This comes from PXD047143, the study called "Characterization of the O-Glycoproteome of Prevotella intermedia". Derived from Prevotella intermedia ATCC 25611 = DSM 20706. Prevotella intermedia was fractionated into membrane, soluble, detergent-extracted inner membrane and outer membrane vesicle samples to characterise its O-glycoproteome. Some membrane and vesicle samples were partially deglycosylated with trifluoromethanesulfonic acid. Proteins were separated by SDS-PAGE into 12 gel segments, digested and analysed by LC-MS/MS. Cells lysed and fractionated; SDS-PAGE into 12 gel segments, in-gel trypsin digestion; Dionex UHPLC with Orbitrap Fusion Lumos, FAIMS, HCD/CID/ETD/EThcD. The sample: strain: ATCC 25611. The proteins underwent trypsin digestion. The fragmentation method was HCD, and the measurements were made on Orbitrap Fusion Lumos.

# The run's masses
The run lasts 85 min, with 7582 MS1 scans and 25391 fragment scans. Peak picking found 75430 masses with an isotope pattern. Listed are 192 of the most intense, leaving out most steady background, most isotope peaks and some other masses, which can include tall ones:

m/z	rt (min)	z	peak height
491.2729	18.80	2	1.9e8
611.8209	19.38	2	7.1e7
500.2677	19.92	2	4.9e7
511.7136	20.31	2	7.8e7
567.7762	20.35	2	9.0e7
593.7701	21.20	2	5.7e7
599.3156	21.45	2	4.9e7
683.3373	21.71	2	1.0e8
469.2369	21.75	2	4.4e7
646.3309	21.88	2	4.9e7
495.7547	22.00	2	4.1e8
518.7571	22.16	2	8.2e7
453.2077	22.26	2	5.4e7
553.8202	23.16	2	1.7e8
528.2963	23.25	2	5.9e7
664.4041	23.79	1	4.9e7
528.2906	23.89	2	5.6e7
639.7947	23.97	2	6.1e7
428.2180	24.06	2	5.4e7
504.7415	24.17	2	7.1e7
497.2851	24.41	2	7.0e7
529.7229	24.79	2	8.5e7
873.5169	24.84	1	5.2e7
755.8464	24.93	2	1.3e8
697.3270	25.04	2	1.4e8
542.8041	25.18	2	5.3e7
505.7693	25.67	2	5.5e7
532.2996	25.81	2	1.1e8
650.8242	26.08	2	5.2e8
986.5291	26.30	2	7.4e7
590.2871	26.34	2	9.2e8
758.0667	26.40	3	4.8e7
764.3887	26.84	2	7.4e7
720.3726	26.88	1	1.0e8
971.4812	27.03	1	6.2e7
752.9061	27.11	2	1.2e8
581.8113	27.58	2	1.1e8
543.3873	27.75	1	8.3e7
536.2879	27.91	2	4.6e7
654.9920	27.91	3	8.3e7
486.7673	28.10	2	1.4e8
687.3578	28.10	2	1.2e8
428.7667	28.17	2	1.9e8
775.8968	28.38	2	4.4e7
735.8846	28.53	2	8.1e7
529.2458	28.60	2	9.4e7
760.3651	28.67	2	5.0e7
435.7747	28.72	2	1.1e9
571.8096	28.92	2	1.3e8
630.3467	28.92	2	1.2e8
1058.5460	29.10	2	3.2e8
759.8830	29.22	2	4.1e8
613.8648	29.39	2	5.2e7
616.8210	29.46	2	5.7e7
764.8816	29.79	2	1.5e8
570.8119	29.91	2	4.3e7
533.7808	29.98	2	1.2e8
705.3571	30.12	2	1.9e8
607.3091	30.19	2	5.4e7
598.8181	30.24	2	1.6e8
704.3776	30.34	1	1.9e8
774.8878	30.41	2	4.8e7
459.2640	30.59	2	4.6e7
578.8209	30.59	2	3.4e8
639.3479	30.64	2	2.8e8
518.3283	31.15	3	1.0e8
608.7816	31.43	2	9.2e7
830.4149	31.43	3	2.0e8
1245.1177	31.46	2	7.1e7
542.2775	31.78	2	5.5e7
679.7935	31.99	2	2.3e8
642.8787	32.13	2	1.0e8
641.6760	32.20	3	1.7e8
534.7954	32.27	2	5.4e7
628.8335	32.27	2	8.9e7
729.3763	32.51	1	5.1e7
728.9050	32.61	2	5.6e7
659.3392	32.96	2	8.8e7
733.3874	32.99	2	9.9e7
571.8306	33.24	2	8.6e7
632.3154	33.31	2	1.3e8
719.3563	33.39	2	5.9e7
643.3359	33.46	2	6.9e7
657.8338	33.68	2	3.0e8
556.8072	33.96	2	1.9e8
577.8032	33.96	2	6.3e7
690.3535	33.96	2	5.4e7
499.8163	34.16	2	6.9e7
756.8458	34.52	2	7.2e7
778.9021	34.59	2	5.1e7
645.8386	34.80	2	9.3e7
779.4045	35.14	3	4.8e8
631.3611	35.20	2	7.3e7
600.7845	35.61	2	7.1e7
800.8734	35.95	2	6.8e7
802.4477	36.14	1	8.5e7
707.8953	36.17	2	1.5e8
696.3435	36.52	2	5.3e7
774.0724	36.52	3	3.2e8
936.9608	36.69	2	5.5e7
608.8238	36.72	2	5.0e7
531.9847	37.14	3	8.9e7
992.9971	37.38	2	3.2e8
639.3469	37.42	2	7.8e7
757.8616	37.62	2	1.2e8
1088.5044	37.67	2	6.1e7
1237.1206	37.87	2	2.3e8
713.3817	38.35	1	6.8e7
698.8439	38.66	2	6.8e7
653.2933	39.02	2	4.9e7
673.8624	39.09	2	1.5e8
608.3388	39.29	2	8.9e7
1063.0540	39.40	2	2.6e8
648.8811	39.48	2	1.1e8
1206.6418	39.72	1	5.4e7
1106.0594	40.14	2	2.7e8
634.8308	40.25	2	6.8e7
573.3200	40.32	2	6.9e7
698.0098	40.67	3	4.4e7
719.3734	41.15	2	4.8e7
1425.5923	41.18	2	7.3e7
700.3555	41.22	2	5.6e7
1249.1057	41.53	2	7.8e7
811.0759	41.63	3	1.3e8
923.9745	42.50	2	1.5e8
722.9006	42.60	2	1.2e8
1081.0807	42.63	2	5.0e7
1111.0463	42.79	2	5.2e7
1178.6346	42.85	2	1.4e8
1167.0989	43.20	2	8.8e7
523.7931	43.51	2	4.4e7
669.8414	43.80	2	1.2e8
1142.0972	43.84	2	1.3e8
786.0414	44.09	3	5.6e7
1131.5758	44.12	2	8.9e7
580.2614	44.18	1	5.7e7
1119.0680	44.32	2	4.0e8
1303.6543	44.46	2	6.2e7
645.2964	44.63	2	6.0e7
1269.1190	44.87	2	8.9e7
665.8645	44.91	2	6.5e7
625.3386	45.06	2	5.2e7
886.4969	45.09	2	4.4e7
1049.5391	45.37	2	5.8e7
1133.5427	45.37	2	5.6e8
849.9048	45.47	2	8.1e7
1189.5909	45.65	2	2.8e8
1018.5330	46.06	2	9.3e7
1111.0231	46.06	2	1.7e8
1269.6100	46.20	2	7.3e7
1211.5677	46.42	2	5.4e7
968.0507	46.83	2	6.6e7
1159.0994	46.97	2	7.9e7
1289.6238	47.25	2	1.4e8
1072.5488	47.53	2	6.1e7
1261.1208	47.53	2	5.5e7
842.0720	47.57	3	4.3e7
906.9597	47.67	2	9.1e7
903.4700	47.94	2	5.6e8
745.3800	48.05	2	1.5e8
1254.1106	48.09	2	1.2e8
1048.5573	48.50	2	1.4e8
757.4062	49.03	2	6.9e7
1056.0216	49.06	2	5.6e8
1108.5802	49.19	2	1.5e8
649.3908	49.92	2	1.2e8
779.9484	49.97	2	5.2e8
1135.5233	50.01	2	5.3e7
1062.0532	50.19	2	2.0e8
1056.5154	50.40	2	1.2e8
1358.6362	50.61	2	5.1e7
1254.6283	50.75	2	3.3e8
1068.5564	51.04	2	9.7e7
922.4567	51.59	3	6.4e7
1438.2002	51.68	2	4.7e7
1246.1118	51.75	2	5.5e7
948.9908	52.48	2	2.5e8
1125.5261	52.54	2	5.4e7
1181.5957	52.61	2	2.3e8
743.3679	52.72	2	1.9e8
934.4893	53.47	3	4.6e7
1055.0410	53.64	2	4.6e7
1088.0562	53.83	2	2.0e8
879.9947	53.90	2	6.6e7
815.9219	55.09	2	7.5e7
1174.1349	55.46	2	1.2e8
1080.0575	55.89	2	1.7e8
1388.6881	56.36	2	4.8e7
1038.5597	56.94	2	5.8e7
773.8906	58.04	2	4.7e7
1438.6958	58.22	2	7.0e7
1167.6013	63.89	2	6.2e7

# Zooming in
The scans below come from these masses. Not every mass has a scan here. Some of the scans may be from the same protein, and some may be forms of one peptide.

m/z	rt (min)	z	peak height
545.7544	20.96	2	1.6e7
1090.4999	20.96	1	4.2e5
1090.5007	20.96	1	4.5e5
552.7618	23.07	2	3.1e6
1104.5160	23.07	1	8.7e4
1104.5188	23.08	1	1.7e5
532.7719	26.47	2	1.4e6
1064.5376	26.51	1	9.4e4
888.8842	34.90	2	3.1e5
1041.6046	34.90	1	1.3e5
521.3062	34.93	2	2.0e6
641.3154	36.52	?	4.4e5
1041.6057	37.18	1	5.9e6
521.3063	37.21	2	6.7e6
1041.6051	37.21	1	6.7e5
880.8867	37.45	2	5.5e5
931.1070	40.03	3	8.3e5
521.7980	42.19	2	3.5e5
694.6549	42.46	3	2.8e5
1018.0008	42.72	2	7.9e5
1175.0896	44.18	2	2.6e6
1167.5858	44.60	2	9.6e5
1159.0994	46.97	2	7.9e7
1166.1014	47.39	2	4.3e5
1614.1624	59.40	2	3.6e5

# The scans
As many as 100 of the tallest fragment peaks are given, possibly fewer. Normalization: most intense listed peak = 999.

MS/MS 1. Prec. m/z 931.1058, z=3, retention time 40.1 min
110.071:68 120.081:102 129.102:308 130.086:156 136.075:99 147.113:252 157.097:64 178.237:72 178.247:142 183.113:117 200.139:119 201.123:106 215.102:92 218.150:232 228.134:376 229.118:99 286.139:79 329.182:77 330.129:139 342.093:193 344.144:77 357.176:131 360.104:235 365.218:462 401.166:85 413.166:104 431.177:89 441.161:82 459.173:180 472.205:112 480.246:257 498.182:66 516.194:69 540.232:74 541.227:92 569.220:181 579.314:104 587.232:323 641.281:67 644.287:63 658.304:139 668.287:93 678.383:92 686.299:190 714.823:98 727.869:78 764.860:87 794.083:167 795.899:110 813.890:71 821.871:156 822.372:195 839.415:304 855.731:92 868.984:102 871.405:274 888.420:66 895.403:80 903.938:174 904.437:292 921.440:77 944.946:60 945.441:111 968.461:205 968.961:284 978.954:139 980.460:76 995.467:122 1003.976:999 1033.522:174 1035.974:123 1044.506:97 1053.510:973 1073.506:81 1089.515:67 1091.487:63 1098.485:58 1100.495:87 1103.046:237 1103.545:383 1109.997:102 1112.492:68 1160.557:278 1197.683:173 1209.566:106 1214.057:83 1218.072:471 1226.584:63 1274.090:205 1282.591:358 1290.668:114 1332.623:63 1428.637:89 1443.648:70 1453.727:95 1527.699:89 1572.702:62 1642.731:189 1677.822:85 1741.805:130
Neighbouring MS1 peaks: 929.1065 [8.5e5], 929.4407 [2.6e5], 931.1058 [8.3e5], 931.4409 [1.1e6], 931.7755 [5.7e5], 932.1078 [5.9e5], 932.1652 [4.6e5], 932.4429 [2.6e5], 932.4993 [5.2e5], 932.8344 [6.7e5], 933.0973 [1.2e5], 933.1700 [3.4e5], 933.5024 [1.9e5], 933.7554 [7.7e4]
Candidates:
  GLGEDDLISEGNIGMMH[Carbamidomethyl]AAQKFDGTK (0.15)
  GLGEDDLISEGNIGMMHAAQK[Carbamidomethyl]FDGTK (0.10)
Matched peaks (best match): y22^2 1218.072 | y20^2 13C 1103.545 | b3 228.134 | y23^2 1282.591 | b6 587.232 | y1-18 129.102 | y21^2 1160.557 | y1 147.113 | y20^2 1103.046 | internal EDD 360.104 | y23-17^2 1274.090 | internal EDD-18 342.093 | b6-18 569.220 | y1-17 130.086 | b4 357.176 | a3 200.139 | b5 472.205 | y22-17^2 1209.566 | imm F 120.081 | internal DDL 344.144 | a4 329.182 | imm H 110.071

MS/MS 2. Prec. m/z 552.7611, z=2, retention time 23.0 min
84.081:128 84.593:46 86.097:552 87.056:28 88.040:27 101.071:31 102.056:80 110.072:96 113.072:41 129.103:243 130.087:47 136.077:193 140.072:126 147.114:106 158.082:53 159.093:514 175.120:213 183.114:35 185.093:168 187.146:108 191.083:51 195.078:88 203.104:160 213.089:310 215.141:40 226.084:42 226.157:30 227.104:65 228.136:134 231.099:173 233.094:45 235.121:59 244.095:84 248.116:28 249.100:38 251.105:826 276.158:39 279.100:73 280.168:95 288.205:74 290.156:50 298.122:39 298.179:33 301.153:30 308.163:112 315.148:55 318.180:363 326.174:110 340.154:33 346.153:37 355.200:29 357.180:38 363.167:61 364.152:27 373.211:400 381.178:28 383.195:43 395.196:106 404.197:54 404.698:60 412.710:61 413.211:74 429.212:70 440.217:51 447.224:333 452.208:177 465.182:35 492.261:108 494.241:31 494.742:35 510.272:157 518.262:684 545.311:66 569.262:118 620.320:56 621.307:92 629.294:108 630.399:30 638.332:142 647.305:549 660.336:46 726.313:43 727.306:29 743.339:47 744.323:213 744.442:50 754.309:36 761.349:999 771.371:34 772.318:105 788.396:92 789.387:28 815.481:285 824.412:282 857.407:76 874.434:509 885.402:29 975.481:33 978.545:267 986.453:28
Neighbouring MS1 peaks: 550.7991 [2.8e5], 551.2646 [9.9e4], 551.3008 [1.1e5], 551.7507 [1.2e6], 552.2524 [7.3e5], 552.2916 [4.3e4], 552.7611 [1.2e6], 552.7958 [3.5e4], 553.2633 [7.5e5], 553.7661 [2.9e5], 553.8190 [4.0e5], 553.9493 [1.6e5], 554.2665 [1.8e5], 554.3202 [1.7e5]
Candidates:
  ETLNEAEE[Methyl]R (0.90)
Matched peaks: y6 761.349 | y4 518.262 | imm L/I 86.097 | y5 647.305 | y7 874.434 | y2 318.180 | y3 447.224 | b2-18 213.089 | y1 175.120 | y6-17 744.323 | b2 231.099 | a2 203.104 | internal LN 228.136 | b5-18 569.262 | b3-18 326.174 | internal TL-28 187.146 | y5-18 629.294 | internal NE 244.095 | a1 102.056 | y7-17 857.407 | y3-18 429.212 | y5-18^2 315.148 | b4-18 440.217 | y6-18 743.339 | internal NE-18 226.084 | internal TL 215.141 | internal LNE 357.180 | y8 975.481 | y2-17 301.153 | imm N 87.056 | y6^2 381.178

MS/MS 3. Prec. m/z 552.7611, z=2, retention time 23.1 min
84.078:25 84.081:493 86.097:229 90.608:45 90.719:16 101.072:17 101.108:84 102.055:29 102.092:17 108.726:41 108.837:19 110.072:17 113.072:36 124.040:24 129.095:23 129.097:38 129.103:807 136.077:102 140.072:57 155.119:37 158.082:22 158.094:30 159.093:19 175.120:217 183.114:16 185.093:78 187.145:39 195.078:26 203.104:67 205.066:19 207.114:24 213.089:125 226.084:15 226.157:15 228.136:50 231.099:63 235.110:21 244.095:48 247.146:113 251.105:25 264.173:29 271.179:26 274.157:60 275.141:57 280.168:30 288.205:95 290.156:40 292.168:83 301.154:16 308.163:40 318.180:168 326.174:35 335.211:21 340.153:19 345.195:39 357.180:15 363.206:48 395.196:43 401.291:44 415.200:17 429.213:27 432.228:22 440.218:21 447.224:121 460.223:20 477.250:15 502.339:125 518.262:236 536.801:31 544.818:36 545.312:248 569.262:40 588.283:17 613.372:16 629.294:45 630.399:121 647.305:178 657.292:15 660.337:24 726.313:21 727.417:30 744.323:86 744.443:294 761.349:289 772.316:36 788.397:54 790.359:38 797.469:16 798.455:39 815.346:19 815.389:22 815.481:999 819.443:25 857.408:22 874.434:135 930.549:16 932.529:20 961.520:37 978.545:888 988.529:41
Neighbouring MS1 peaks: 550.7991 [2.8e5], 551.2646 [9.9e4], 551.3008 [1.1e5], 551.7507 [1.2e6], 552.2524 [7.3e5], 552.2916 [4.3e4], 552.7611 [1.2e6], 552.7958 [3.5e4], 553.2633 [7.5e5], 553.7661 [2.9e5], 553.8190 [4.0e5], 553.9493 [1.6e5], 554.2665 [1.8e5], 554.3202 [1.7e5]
Same precursor as scan 2 and at about the same time. Shared peaks include scan 2's b2, y1, y2, y3, y4, y5, y6 and y7.
Candidates:
  ETLNEAEE[Methyl]R (0.90)
Matched peaks: y6 761.349 | y4 518.262 | imm L/I 86.097 | y1 175.120 | y5 647.305 | y2 318.180 | y7 874.434 | b2-18 213.089 | y3 447.224 | y6-17 744.323 | a2 203.104 | b2 231.099 | y5-18 629.294 | b5-18 569.262 | b3-18 326.174 | y1-17 158.094 | a1 102.055 | y3-18 429.213 | y7-17 857.408 | b4-18 440.218 | y2-17 301.154 | internal LNE 357.180

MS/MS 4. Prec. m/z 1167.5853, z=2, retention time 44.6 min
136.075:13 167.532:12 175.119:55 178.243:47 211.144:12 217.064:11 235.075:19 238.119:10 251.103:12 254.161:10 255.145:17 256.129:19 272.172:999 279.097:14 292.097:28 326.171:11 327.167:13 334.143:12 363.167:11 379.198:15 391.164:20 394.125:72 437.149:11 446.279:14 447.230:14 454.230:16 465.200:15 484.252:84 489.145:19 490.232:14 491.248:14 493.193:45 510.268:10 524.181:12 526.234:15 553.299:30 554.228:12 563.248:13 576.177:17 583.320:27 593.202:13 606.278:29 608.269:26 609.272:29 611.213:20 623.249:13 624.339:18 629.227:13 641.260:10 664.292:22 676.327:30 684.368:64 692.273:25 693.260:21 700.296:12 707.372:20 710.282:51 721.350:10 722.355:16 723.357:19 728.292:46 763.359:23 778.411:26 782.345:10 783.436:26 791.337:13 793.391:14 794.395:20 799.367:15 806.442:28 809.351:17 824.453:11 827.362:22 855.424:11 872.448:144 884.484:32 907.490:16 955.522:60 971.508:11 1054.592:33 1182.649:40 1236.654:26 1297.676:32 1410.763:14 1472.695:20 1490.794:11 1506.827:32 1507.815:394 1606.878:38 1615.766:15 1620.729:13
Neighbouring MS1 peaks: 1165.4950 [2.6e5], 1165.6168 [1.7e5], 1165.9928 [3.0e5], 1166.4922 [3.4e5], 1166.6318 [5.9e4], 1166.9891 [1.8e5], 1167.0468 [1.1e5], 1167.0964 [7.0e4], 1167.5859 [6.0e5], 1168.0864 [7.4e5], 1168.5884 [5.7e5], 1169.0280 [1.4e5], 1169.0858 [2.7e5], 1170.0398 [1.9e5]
Candidates:
  VSSYGSM[Oxidation]VPLN[Deamidated]QVATVTVPDPR (0.98)
Matched peaks: y2 272.172 | y14 1507.815 | y4 484.252 | y6 684.368 | y9 955.522 | y1 175.119 | b7-18 710.282 | b7 728.292 | y11 1182.649 | y15 1606.878 | y10 1054.592 | y8 884.484 | y12 1297.676 | internal PLN[Deamidated]QV 553.299 | internal GSM[Oxidation] 292.097 | y5 583.320 | y7 783.436 | b8-64 763.359 | b7-64 664.292 | b8 827.362 | internal GSM[Oxidation]V 391.164 | internal SM[Oxidation] 235.075 | b3-18 256.129 | internal PLN[Deamidated]QVA 624.339 | y2-17 255.145 | b8-18 809.351 | internal PLN[Deamidated]Q 454.230 | a8 799.367 | y13 1410.763 | b6-18 563.248 | imm Y 136.075 | internal SY 251.103 | a7 700.296 | internal PL 211.144 | internal SM[Oxidation]V 334.143 | internal PLN[Deamidated] 326.171 | y14-17 1490.794 | internal SM[Oxidation]-18 217.064 | y2-18 254.161

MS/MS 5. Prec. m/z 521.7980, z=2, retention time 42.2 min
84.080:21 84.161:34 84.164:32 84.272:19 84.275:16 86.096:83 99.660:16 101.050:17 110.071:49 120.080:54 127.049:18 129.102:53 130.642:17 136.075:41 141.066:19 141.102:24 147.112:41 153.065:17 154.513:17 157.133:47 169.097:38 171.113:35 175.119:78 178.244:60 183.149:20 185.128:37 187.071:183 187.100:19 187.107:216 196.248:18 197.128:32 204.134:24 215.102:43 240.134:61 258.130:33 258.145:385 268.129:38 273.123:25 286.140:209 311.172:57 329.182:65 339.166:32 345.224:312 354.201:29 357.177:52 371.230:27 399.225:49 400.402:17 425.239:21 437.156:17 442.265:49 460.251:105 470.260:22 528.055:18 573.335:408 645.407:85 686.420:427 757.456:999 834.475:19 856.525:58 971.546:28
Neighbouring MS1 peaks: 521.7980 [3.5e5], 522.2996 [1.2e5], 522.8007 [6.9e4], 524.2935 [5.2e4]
Candidates:
  AN[Deamidated]VAILDGIR (0.99)
Matched peaks: y7 757.456 | y6 686.420 | y5 573.335 | a3 258.145 | y3 345.224 | internal N[Deamidated]V-28 187.107 | b3 286.140 | b2 187.071 | y4 460.251 | imm L/I 86.096 | y1 175.119 | a4 329.182 | y8 856.525 | b4 357.177 | a5 442.265 | internal N[Deamidated]VAI 399.225 | internal AI-28 157.133 | internal N[Deamidated]V 215.102 | b3-18 268.129 | internal AI 185.128 | internal VA 171.113 | b4-18 339.166 | y9 971.546 | b5 470.260

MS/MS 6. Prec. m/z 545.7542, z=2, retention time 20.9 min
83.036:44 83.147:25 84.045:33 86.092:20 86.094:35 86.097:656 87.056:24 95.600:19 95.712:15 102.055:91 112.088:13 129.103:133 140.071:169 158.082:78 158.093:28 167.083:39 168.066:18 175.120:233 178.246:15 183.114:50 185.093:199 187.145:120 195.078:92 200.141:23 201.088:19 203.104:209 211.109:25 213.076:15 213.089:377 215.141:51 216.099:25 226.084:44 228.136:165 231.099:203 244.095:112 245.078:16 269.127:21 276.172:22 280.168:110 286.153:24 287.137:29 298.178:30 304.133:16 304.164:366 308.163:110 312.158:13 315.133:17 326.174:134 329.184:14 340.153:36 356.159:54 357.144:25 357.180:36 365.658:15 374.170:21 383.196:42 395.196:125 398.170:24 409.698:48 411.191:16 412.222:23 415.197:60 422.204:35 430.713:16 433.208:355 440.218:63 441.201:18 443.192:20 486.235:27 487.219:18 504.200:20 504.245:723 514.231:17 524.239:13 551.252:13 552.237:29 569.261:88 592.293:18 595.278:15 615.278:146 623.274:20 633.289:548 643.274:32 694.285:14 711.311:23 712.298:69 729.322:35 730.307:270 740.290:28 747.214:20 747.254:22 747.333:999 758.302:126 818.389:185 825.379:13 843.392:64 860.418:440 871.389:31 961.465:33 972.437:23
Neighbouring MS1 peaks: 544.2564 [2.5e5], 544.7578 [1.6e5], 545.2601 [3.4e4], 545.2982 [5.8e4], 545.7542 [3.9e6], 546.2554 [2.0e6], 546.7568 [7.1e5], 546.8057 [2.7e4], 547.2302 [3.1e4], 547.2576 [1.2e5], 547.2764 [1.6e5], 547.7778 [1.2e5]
Compared with scan 2, this peptide measures about 14.01 Da lighter. Recurring here: scan 2's b2 and y1. Moved by the same mass: that scan's y2 to 304.164, y3 to 433.208, y4 to 504.245, y5 to 633.289, y6 to 747.333.
Candidates:
  ETLNEAEER (0.99)
Matched peaks: y6 747.333 | y4 504.245 | imm L/I 86.097 | y5 633.289 | y7 860.418 | b2-18 213.089 | y2 304.164 | y3 433.208 | y6-17 730.307 | y1 175.120 | a2 203.104 | b2 231.099 | internal LN 228.136 | y5-18 615.278 | b3-18 326.174 | internal TL-28 187.145 | internal NE 244.095 | a1 102.055 | b5-18 569.261 | y7-17 843.392 | b4-18 440.218 | y3-18 415.197 | internal TL 215.141 | internal NE-18 226.084 | internal LNE 357.180 | y6-18 729.322 | y8 961.465 | imm E-18 84.045 | y2-17 287.137 | y1-17 158.093 | y4-18 486.235 | internal NE-28 216.099 | y2-18 286.153 | imm N 87.056 | internal LN-28 200.141 | y6^2 374.170 | internal EA 201.088 | b4-17 441.201 | y4-17 487.219 | internal NEA 315.133 | y7^2 430.713 | y6-17^2 365.658 | internal TLN 329.184 | imm R-17 112.088

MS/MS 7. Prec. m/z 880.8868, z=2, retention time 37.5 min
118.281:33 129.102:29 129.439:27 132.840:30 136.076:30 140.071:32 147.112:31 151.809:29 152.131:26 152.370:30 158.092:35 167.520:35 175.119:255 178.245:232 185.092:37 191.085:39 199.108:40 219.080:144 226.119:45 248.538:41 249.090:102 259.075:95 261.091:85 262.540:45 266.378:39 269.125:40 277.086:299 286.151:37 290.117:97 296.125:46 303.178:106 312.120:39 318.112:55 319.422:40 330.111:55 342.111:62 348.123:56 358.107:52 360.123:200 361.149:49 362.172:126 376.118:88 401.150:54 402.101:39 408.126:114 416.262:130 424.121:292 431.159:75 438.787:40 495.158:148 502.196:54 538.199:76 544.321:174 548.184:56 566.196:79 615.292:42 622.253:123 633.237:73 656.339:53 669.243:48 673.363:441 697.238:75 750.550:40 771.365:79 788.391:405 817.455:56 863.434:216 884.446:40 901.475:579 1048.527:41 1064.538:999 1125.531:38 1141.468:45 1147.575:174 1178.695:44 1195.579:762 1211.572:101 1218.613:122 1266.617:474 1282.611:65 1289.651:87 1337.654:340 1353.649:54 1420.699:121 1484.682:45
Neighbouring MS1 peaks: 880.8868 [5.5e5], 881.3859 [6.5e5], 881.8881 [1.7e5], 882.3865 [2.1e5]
Candidates:
  M[Oxidation]EM[Oxidation]AAMYLDEQLQR (0.99)
Matched peaks: y8 1064.538 | y9 1195.579 | y7 901.475 | y10 1266.617 | y5 673.363 | y6 788.391 | y11 1337.654 | b2 277.086 | b3 424.121 | y1 175.119 | b3-64 360.123 | y4 544.321 | b4 495.158 | internal M[Oxidation]A 219.080 | y3 416.262 | y12-64 1420.699 | y2 303.178 | a2 249.090 | internal M[Oxidation]AA 290.117 | b2-18 259.075 | y6-17 771.365 | b5 566.196 | a5 538.199 | b6 697.238 | b4-64 431.159 | b6-64 633.237 | internal EM[Oxidation]A 348.123 | b5-18 548.184 | internal EM[Oxidation]A-18 330.111 | b5-64 502.196 | y5-17 656.339 | a6 669.243 | y12 1484.682 | y7-17 884.446 | internal M[Oxidation]A-28 191.085 | y2-17 286.151 | y1-17 158.092 | imm Y 136.076

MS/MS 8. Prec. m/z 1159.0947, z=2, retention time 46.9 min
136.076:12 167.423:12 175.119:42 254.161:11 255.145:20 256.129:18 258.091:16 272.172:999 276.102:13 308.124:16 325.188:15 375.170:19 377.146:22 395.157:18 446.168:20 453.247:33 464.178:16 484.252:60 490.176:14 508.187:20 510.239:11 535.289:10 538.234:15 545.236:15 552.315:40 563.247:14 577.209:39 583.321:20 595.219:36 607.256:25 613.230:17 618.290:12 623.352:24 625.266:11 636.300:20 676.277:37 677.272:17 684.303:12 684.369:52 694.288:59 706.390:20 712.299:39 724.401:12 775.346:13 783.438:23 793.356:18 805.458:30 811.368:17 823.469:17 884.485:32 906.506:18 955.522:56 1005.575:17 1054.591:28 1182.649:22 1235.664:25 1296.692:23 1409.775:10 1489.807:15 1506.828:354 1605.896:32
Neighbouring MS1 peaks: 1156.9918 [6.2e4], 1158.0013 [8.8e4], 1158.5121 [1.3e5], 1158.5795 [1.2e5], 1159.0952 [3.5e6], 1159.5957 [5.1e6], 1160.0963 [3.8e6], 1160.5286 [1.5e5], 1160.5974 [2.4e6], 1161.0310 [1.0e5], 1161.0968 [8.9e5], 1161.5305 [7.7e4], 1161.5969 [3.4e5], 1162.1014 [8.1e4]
Against scan 4, this peptide measures about 16.98 Da lighter. The peaks in common include that scan's y4, y5, y6, y7, y8, y9, y10 and y11.
Candidates:
  VSSYGSMVPLNQVATVTVPDPR (0.99)
Matched peaks: y2 272.172 | y14 1506.828 | y4 484.252 | b7-18 694.288 | y9 955.522 | y6 684.369 | y1 175.119 | internal PLNQV 552.315 | b7 712.299 | internal PLNQ 453.247 | y8 884.485 | y15 1605.896 | y10 1054.591 | internal PLNQVA 623.352 | y12 1296.692 | y7 783.438 | y11 1182.649 | y5 583.321 | y2-17 255.145 | internal GSMV 375.170 | b3-18 256.129 | b8-18 793.356 | internal SSYG 395.157 | b8 811.368 | internal SYG 308.124 | internal GSM-18 258.091 | y14-17 1489.807 | internal PLN 325.188 | b6-18 563.247 | internal GSM 276.102 | imm Y 136.076 | a7 684.303 | y2-18 254.161 | y13 1409.775

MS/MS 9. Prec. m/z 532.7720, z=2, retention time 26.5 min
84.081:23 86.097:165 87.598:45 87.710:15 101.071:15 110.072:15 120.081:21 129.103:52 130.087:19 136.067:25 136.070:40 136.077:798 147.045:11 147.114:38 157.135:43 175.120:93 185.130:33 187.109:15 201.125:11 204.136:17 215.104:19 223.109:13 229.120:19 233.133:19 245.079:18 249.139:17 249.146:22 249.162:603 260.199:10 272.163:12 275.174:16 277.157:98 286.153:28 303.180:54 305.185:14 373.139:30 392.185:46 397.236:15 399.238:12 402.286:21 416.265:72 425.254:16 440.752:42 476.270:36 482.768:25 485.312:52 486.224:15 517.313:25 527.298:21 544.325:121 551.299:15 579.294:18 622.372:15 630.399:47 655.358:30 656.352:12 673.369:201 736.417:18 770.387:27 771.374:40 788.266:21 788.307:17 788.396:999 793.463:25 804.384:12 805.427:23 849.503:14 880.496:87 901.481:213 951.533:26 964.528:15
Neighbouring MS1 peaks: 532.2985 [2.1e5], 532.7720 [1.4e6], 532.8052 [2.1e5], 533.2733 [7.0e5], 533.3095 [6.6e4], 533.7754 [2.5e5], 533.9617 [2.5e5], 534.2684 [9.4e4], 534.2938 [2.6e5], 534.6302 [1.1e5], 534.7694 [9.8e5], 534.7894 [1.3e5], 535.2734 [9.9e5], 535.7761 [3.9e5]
Relative to scan 7, the neutral mass is about 696.23 Da lighter. The peaks in common include scan 7's y1, y2, y3, y4, y5, y6 and y7.
Candidates:
  YLDEQLQR (0.99)
Matched peaks: y6 788.396 | imm Y 136.077 | a2 249.162 | y7 901.481 | y5 673.369 | imm L/I 86.097 | y4 544.325 | b2 277.157 | y1 175.120 | y3 416.265 | y2 303.180 | b3 392.185 | y6-17 771.374 | internal DEQ 373.139 | y5-18 655.358 | y2-17 286.153 | y6-18 770.387 | y4-17 527.298 | internal LD 229.120 | internal DE 245.079 | imm Q 101.071 | internal LDEQ 486.224 | y3-17 399.238 | internal LD-28 201.125

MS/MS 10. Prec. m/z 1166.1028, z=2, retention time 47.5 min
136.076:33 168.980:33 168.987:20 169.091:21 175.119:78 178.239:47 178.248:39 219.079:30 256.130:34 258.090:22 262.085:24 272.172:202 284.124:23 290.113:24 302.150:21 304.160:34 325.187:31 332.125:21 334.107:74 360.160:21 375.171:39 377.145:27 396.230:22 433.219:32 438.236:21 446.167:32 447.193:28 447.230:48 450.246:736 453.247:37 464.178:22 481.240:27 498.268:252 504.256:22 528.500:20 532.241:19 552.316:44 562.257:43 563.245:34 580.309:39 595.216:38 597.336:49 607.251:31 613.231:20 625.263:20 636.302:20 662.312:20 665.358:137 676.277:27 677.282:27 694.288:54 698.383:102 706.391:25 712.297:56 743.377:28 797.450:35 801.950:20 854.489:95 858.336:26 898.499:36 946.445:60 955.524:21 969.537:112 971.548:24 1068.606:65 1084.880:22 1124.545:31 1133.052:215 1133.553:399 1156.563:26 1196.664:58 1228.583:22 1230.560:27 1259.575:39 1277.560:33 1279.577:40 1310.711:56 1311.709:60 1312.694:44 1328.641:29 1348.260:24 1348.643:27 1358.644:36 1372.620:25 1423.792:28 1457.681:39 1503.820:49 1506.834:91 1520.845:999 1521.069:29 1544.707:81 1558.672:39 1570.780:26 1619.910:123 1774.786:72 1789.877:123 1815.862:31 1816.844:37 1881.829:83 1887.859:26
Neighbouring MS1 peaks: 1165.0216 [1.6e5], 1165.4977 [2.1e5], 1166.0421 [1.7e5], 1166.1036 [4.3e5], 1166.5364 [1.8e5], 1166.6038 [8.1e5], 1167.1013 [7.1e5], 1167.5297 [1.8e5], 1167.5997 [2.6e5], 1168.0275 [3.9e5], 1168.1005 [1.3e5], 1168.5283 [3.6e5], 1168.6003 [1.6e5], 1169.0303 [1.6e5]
Candidates: unassigned

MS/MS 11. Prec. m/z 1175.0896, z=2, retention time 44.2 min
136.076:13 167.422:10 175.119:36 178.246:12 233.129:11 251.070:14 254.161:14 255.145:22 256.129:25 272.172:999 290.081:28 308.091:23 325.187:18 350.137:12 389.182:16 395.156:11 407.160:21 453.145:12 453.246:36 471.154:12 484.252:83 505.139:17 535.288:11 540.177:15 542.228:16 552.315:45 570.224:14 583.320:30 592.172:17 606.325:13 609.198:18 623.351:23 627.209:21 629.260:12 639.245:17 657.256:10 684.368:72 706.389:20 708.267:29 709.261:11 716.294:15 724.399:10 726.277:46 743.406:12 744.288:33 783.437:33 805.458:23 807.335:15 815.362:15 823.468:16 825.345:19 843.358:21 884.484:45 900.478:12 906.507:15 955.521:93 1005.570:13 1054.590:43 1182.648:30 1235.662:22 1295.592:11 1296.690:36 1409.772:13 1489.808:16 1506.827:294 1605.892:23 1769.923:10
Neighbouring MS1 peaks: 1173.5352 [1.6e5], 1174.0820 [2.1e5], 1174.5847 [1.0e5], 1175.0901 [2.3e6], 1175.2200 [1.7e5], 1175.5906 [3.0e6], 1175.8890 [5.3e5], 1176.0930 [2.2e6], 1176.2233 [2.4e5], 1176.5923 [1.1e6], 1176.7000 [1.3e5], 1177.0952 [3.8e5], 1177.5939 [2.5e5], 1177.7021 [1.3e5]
Relative to scan 8, this peptide measures about 31.99 Da heavier. Recurring here: scan 8's y8, y9, y10, y11, y12, y13, y14 and y15. Moved by the same mass: scan 8's b7 to 744.288, b8 to 843.358.
Candidates:
  VSSYGSM[Dioxidation]VPLNQVATVTVPDPR (0.85)
Matched peaks: y2 272.172 | y14 1506.827 | y9 955.521 | y4 484.252 | y6 684.368 | b7-18 726.277 | internal PLNQV 552.315 | y8 884.484 | y10 1054.590 | internal PLNQ 453.246 | y1 175.119 | y12 1296.690 | y7 783.437 | b7 744.288 | y5 583.320 | y11 1182.648 | internal GSM[Dioxidation]-18 290.081 | b3-18 256.129 | y15 1605.892 | internal GSM[Dioxidation] 308.091 | internal PLNQVA 623.351 | y2-17 255.145 | internal GSM[Dioxidation]V 407.160 | b8 843.358 | b8-18 825.345 | internal PLN 325.187 | y14-17 1489.808 | a7 716.294 | a8 815.362 | y2-18 254.161 | internal SM[Dioxidation] 251.070 | y13 1409.772 | imm Y 136.076 | internal YGSM[Dioxidation] 471.154 | internal SM[Dioxidation]V 350.137 | internal SSYG 395.156 | b12 1295.592

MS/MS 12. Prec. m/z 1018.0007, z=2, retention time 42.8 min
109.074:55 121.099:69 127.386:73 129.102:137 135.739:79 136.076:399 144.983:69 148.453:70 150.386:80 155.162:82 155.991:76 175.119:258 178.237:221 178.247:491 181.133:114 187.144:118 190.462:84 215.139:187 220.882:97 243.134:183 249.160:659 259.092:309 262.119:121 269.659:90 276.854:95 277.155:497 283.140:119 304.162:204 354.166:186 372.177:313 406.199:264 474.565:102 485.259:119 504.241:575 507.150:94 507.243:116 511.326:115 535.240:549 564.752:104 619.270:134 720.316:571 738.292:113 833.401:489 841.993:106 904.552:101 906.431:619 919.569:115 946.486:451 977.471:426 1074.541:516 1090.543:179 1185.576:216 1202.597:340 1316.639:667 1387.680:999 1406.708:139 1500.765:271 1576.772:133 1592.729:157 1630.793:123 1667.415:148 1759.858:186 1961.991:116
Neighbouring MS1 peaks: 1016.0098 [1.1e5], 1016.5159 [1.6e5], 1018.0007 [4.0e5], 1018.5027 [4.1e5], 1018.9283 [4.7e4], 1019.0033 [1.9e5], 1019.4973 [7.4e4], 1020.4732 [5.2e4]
Candidates:
  YIEEIANQQLLTDAEER (0.99)
Matched peaks: y12 1387.680 | y11 1316.639 | a2 249.160 | y4 504.241 | y6 720.316 | b4 535.240 | y9 1074.541 | b2 277.155 | b7 833.401 | y8 946.486 | imm Y 136.076 | b10 1202.597 | internal IEE 372.177 | internal EE 259.092 | y13 1500.765 | b3 406.199 | y1 175.119 | b10-17 1185.576 | y2 304.162 | internal LT 215.139 | internal IEE-18 354.166 | internal IE 243.134 | y5 619.270 | internal IEEI 485.259 | internal LT-28 187.144 | a4 507.243

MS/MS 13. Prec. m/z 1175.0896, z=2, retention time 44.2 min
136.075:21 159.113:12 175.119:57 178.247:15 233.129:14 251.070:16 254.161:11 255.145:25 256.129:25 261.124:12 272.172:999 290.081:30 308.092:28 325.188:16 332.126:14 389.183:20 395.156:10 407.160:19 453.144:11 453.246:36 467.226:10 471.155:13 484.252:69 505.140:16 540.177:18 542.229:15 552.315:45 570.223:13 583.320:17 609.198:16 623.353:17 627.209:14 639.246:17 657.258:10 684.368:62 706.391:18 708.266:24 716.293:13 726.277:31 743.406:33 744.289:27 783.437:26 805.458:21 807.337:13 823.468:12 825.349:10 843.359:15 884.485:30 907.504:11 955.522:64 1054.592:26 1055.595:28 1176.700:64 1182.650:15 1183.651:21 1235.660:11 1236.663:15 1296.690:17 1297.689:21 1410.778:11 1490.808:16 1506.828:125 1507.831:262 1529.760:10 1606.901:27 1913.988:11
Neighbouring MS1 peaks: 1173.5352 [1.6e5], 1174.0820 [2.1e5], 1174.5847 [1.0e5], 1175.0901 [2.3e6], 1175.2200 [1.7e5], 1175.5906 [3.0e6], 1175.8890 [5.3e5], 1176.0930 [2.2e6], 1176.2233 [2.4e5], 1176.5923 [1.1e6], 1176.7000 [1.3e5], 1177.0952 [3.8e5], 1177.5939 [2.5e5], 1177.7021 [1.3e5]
Same precursor as scan 11 and at about the same time. Recurring here: scan 11's y6, y7, y8, y9, y10, y11, y12 and y14.
Candidates:
  VSSYGSM[Dioxidation]VPLNQVATVTVPDPR (0.85)
Matched peaks: y2 272.172 | y14 1506.828 | y4 484.252 | y9 955.522 | y6 684.368 | y1 175.119 | internal PLNQV 552.315 | internal PLNQ 453.246 | b7-18 726.277 | internal GSM[Dioxidation]-18 290.081 | y8 884.485 | internal GSM[Dioxidation] 308.092 | y10 13C 1055.595 | b7 744.289 | y10 1054.592 | y7 783.437 | b3-18 256.129 | y2-17 255.145 | imm Y 136.075 | y12 13C 1297.689 | y11 13C 1183.651 | internal GSM[Dioxidation]V 407.160 | y5 583.320 | y12 1296.690 | internal PLNQVA 623.353 | internal SM[Dioxidation] 251.070 | internal PLN 325.188 | y11 1182.650 | b8 843.359 | internal YGSM[Dioxidation] 471.155 | a7 716.293 | a2 159.113 | y2-18 254.161 | internal SSYG 395.156 | b8-18 825.349 | y4-17 467.226

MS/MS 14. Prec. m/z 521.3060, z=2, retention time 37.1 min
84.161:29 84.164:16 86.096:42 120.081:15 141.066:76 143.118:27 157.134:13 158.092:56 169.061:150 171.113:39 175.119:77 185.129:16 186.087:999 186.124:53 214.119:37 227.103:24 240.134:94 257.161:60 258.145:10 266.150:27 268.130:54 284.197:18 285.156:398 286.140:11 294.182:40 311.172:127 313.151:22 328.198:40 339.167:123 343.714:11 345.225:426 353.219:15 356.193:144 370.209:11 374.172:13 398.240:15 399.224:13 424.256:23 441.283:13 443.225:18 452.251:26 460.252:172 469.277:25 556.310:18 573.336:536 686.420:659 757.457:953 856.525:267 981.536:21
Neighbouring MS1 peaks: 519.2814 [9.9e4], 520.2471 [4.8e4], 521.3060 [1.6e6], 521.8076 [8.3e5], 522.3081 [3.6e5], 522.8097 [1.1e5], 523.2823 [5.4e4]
Against scan 5, this peptide measures about 0.98 Da lighter. Shared peaks include that scan's y1, y3, y4, y5, y6, y7 and y8. Shifted by that mass: that scan's b2 to 186.087, b3 to 285.156, b4 to 356.193, b5 to 469.277.
Candidates:
  ANVAILDGIR (0.99)
Matched peaks: b2 186.087 | y7 757.457 | y6 686.420 | y5 573.336 | y3 345.225 | b3 285.156 | y8 856.525 | y4 460.252 | b2-17 169.061 | b4 356.193 | b4-17 339.167 | y1 175.119 | a3 257.161 | a2 158.092 | b3-17 268.130 | internal NV-28 186.124 | imm L/I 86.096 | y3-17 328.198 | internal VA 171.113 | internal NV 214.119 | internal VA-28 143.118 | b5-17 452.251 | b5 469.277 | y5-17 556.310 | y4-17 443.225 | internal VAI 284.197 | internal AI 185.129 | internal NVAI 398.240 | internal ILDG 399.224 | internal AI-28 157.134 | a5 441.283 | y6^2 343.714 | internal LDG 286.140

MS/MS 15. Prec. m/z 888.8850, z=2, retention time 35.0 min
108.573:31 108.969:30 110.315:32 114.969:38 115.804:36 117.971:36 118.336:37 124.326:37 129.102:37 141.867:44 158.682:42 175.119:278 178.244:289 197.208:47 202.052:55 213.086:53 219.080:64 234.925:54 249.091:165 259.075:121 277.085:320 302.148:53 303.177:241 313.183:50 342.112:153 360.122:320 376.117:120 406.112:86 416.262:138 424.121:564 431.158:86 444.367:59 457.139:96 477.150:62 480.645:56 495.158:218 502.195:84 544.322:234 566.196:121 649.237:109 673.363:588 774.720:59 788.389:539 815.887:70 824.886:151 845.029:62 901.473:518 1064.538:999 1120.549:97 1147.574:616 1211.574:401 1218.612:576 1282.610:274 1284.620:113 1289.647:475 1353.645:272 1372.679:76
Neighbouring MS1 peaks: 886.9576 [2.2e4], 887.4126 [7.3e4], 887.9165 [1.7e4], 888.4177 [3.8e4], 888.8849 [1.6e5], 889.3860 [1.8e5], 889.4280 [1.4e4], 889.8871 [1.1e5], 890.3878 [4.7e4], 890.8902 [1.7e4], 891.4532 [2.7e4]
Compared with scan 7, the neutral mass is about 16.00 Da heavier. Shared peaks include that scan's y1, y2, y3, y4, y5, y6, y7 and y8. Shifted by that mass: that scan's y9 to 1211.574, y10 to 1282.610, y11 to 1353.645.
Candidates:
  MEM[Dioxidation]AAM[Oxidation]YLDEQLQR (0.75)
  M[Dioxidation]EMAAM[Oxidation]YLDEQLQR (0.15)
Matched peaks (best match): y8 1064.538 | y9-64 1147.574 | y5 673.363 | y10-64 1218.612 | b3 424.121 | y6 788.389 | y7 901.473 | y11-64 1289.647 | y9 1211.574 | y1 175.119 | y10 1282.610 | y11 1353.645 | y2 303.177 | y4 544.322 | b4 495.158 | y3 416.262 | b5 566.196 | b6-64 649.237 | b3-18 406.112 | internal AM[Oxidation] 219.080 | b4-18 477.150

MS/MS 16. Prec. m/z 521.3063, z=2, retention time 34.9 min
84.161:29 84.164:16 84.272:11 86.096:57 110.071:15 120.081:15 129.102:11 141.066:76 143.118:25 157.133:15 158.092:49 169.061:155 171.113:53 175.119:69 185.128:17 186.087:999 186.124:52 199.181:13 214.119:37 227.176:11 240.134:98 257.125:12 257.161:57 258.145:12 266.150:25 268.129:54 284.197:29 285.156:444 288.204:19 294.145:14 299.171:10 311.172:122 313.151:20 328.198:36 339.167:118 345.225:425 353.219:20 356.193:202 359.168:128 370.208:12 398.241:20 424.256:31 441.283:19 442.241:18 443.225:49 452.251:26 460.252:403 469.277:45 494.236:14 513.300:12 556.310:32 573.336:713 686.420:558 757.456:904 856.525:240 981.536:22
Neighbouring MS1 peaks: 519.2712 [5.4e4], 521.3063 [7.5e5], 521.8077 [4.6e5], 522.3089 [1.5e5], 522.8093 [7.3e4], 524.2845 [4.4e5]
Same precursor as scan 14, but 2 min earlier. Shared peaks include scan 14's b5, y1, y3, y4, y5, y6, y7 and y8.
Candidates:
  ANVAILDGIR (0.99)
Matched peaks: b2 186.087 | y7 757.456 | y5 573.336 | y6 686.420 | b3 285.156 | y3 345.225 | y4 460.252 | y8 856.525 | b4 356.193 | b2-17 169.061 | b4-17 339.167 | y1 175.119 | a3 257.161 | imm L/I 86.096 | b3-17 268.129 | internal VA 171.113 | internal NV-28 186.124 | y4-17 443.225 | a2 158.092 | b5 469.277 | internal NV 214.119 | y3-17 328.198 | y5-17 556.310 | internal VAI 284.197 | b5-17 452.251 | internal VA-28 143.118 | internal NVAI 398.241 | a5 441.283 | y2 288.204 | y4-18 442.241 | internal AI 185.128 | internal AI-28 157.133 | internal IL-28 199.181 | internal IL 227.176

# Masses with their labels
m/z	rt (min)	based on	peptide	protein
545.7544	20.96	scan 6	ETLNEAEER	frr
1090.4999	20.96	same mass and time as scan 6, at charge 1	ETLNEAEER	frr
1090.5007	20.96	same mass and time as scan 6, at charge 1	ETLNEAEER	frr
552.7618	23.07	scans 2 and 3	ETLNEAEE[Methyl]R	frr
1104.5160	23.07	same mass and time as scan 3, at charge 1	ETLNEAEE[Methyl]R	frr
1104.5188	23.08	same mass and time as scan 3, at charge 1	ETLNEAEE[Methyl]R	frr
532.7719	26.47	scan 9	YLDEQLQR	frr
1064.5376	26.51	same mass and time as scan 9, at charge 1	YLDEQLQR	frr
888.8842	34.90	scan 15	MEM[Dioxidation]AAM[Oxidation]YLDEQLQR (site uncertain)	frr
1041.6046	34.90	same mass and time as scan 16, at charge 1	ANVAILDGIR	frr
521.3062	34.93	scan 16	ANVAILDGIR	frr
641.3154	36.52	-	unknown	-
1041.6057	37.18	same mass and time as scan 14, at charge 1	ANVAILDGIR	frr
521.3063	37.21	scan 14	ANVAILDGIR	frr
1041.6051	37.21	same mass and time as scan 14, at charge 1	ANVAILDGIR	frr
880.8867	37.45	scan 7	M[Oxidation]EM[Oxidation]AAMYLDEQLQR	frr
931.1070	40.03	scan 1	GLGEDDLISEGNIGMMH[Carbamidomethyl]AAQKFDGTK (only a guess)	RNA polymerase sigma factor RpoD (A0A0S3UI56), if the peptide is right
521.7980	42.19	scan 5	AN[Deamidated]VAILDGIR	frr
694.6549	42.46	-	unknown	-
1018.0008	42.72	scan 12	YIEEIANQQLLTDAEER	RNA polymerase sigma factor RpoD (A0A0S3UI56)
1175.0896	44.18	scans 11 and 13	VSSYGSM[Dioxidation]VPLNQVATVTVPDPR	frr
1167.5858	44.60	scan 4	VSSYGSM[Oxidation]VPLN[Deamidated]QVATVTVPDPR	frr
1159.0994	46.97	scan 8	VSSYGSMVPLNQVATVTVPDPR	frr
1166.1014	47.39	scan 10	unknown	-
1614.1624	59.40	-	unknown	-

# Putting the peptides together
- Scans 2, 3, 4, 5, 6, 7, 8, 9, 11, 13, 14, 15 and 16: 5 peptides of Ribosome-recycling factor (frr, A0A0H5B560). These scans cover residues 6-28 and 34-65 of its 186 residues.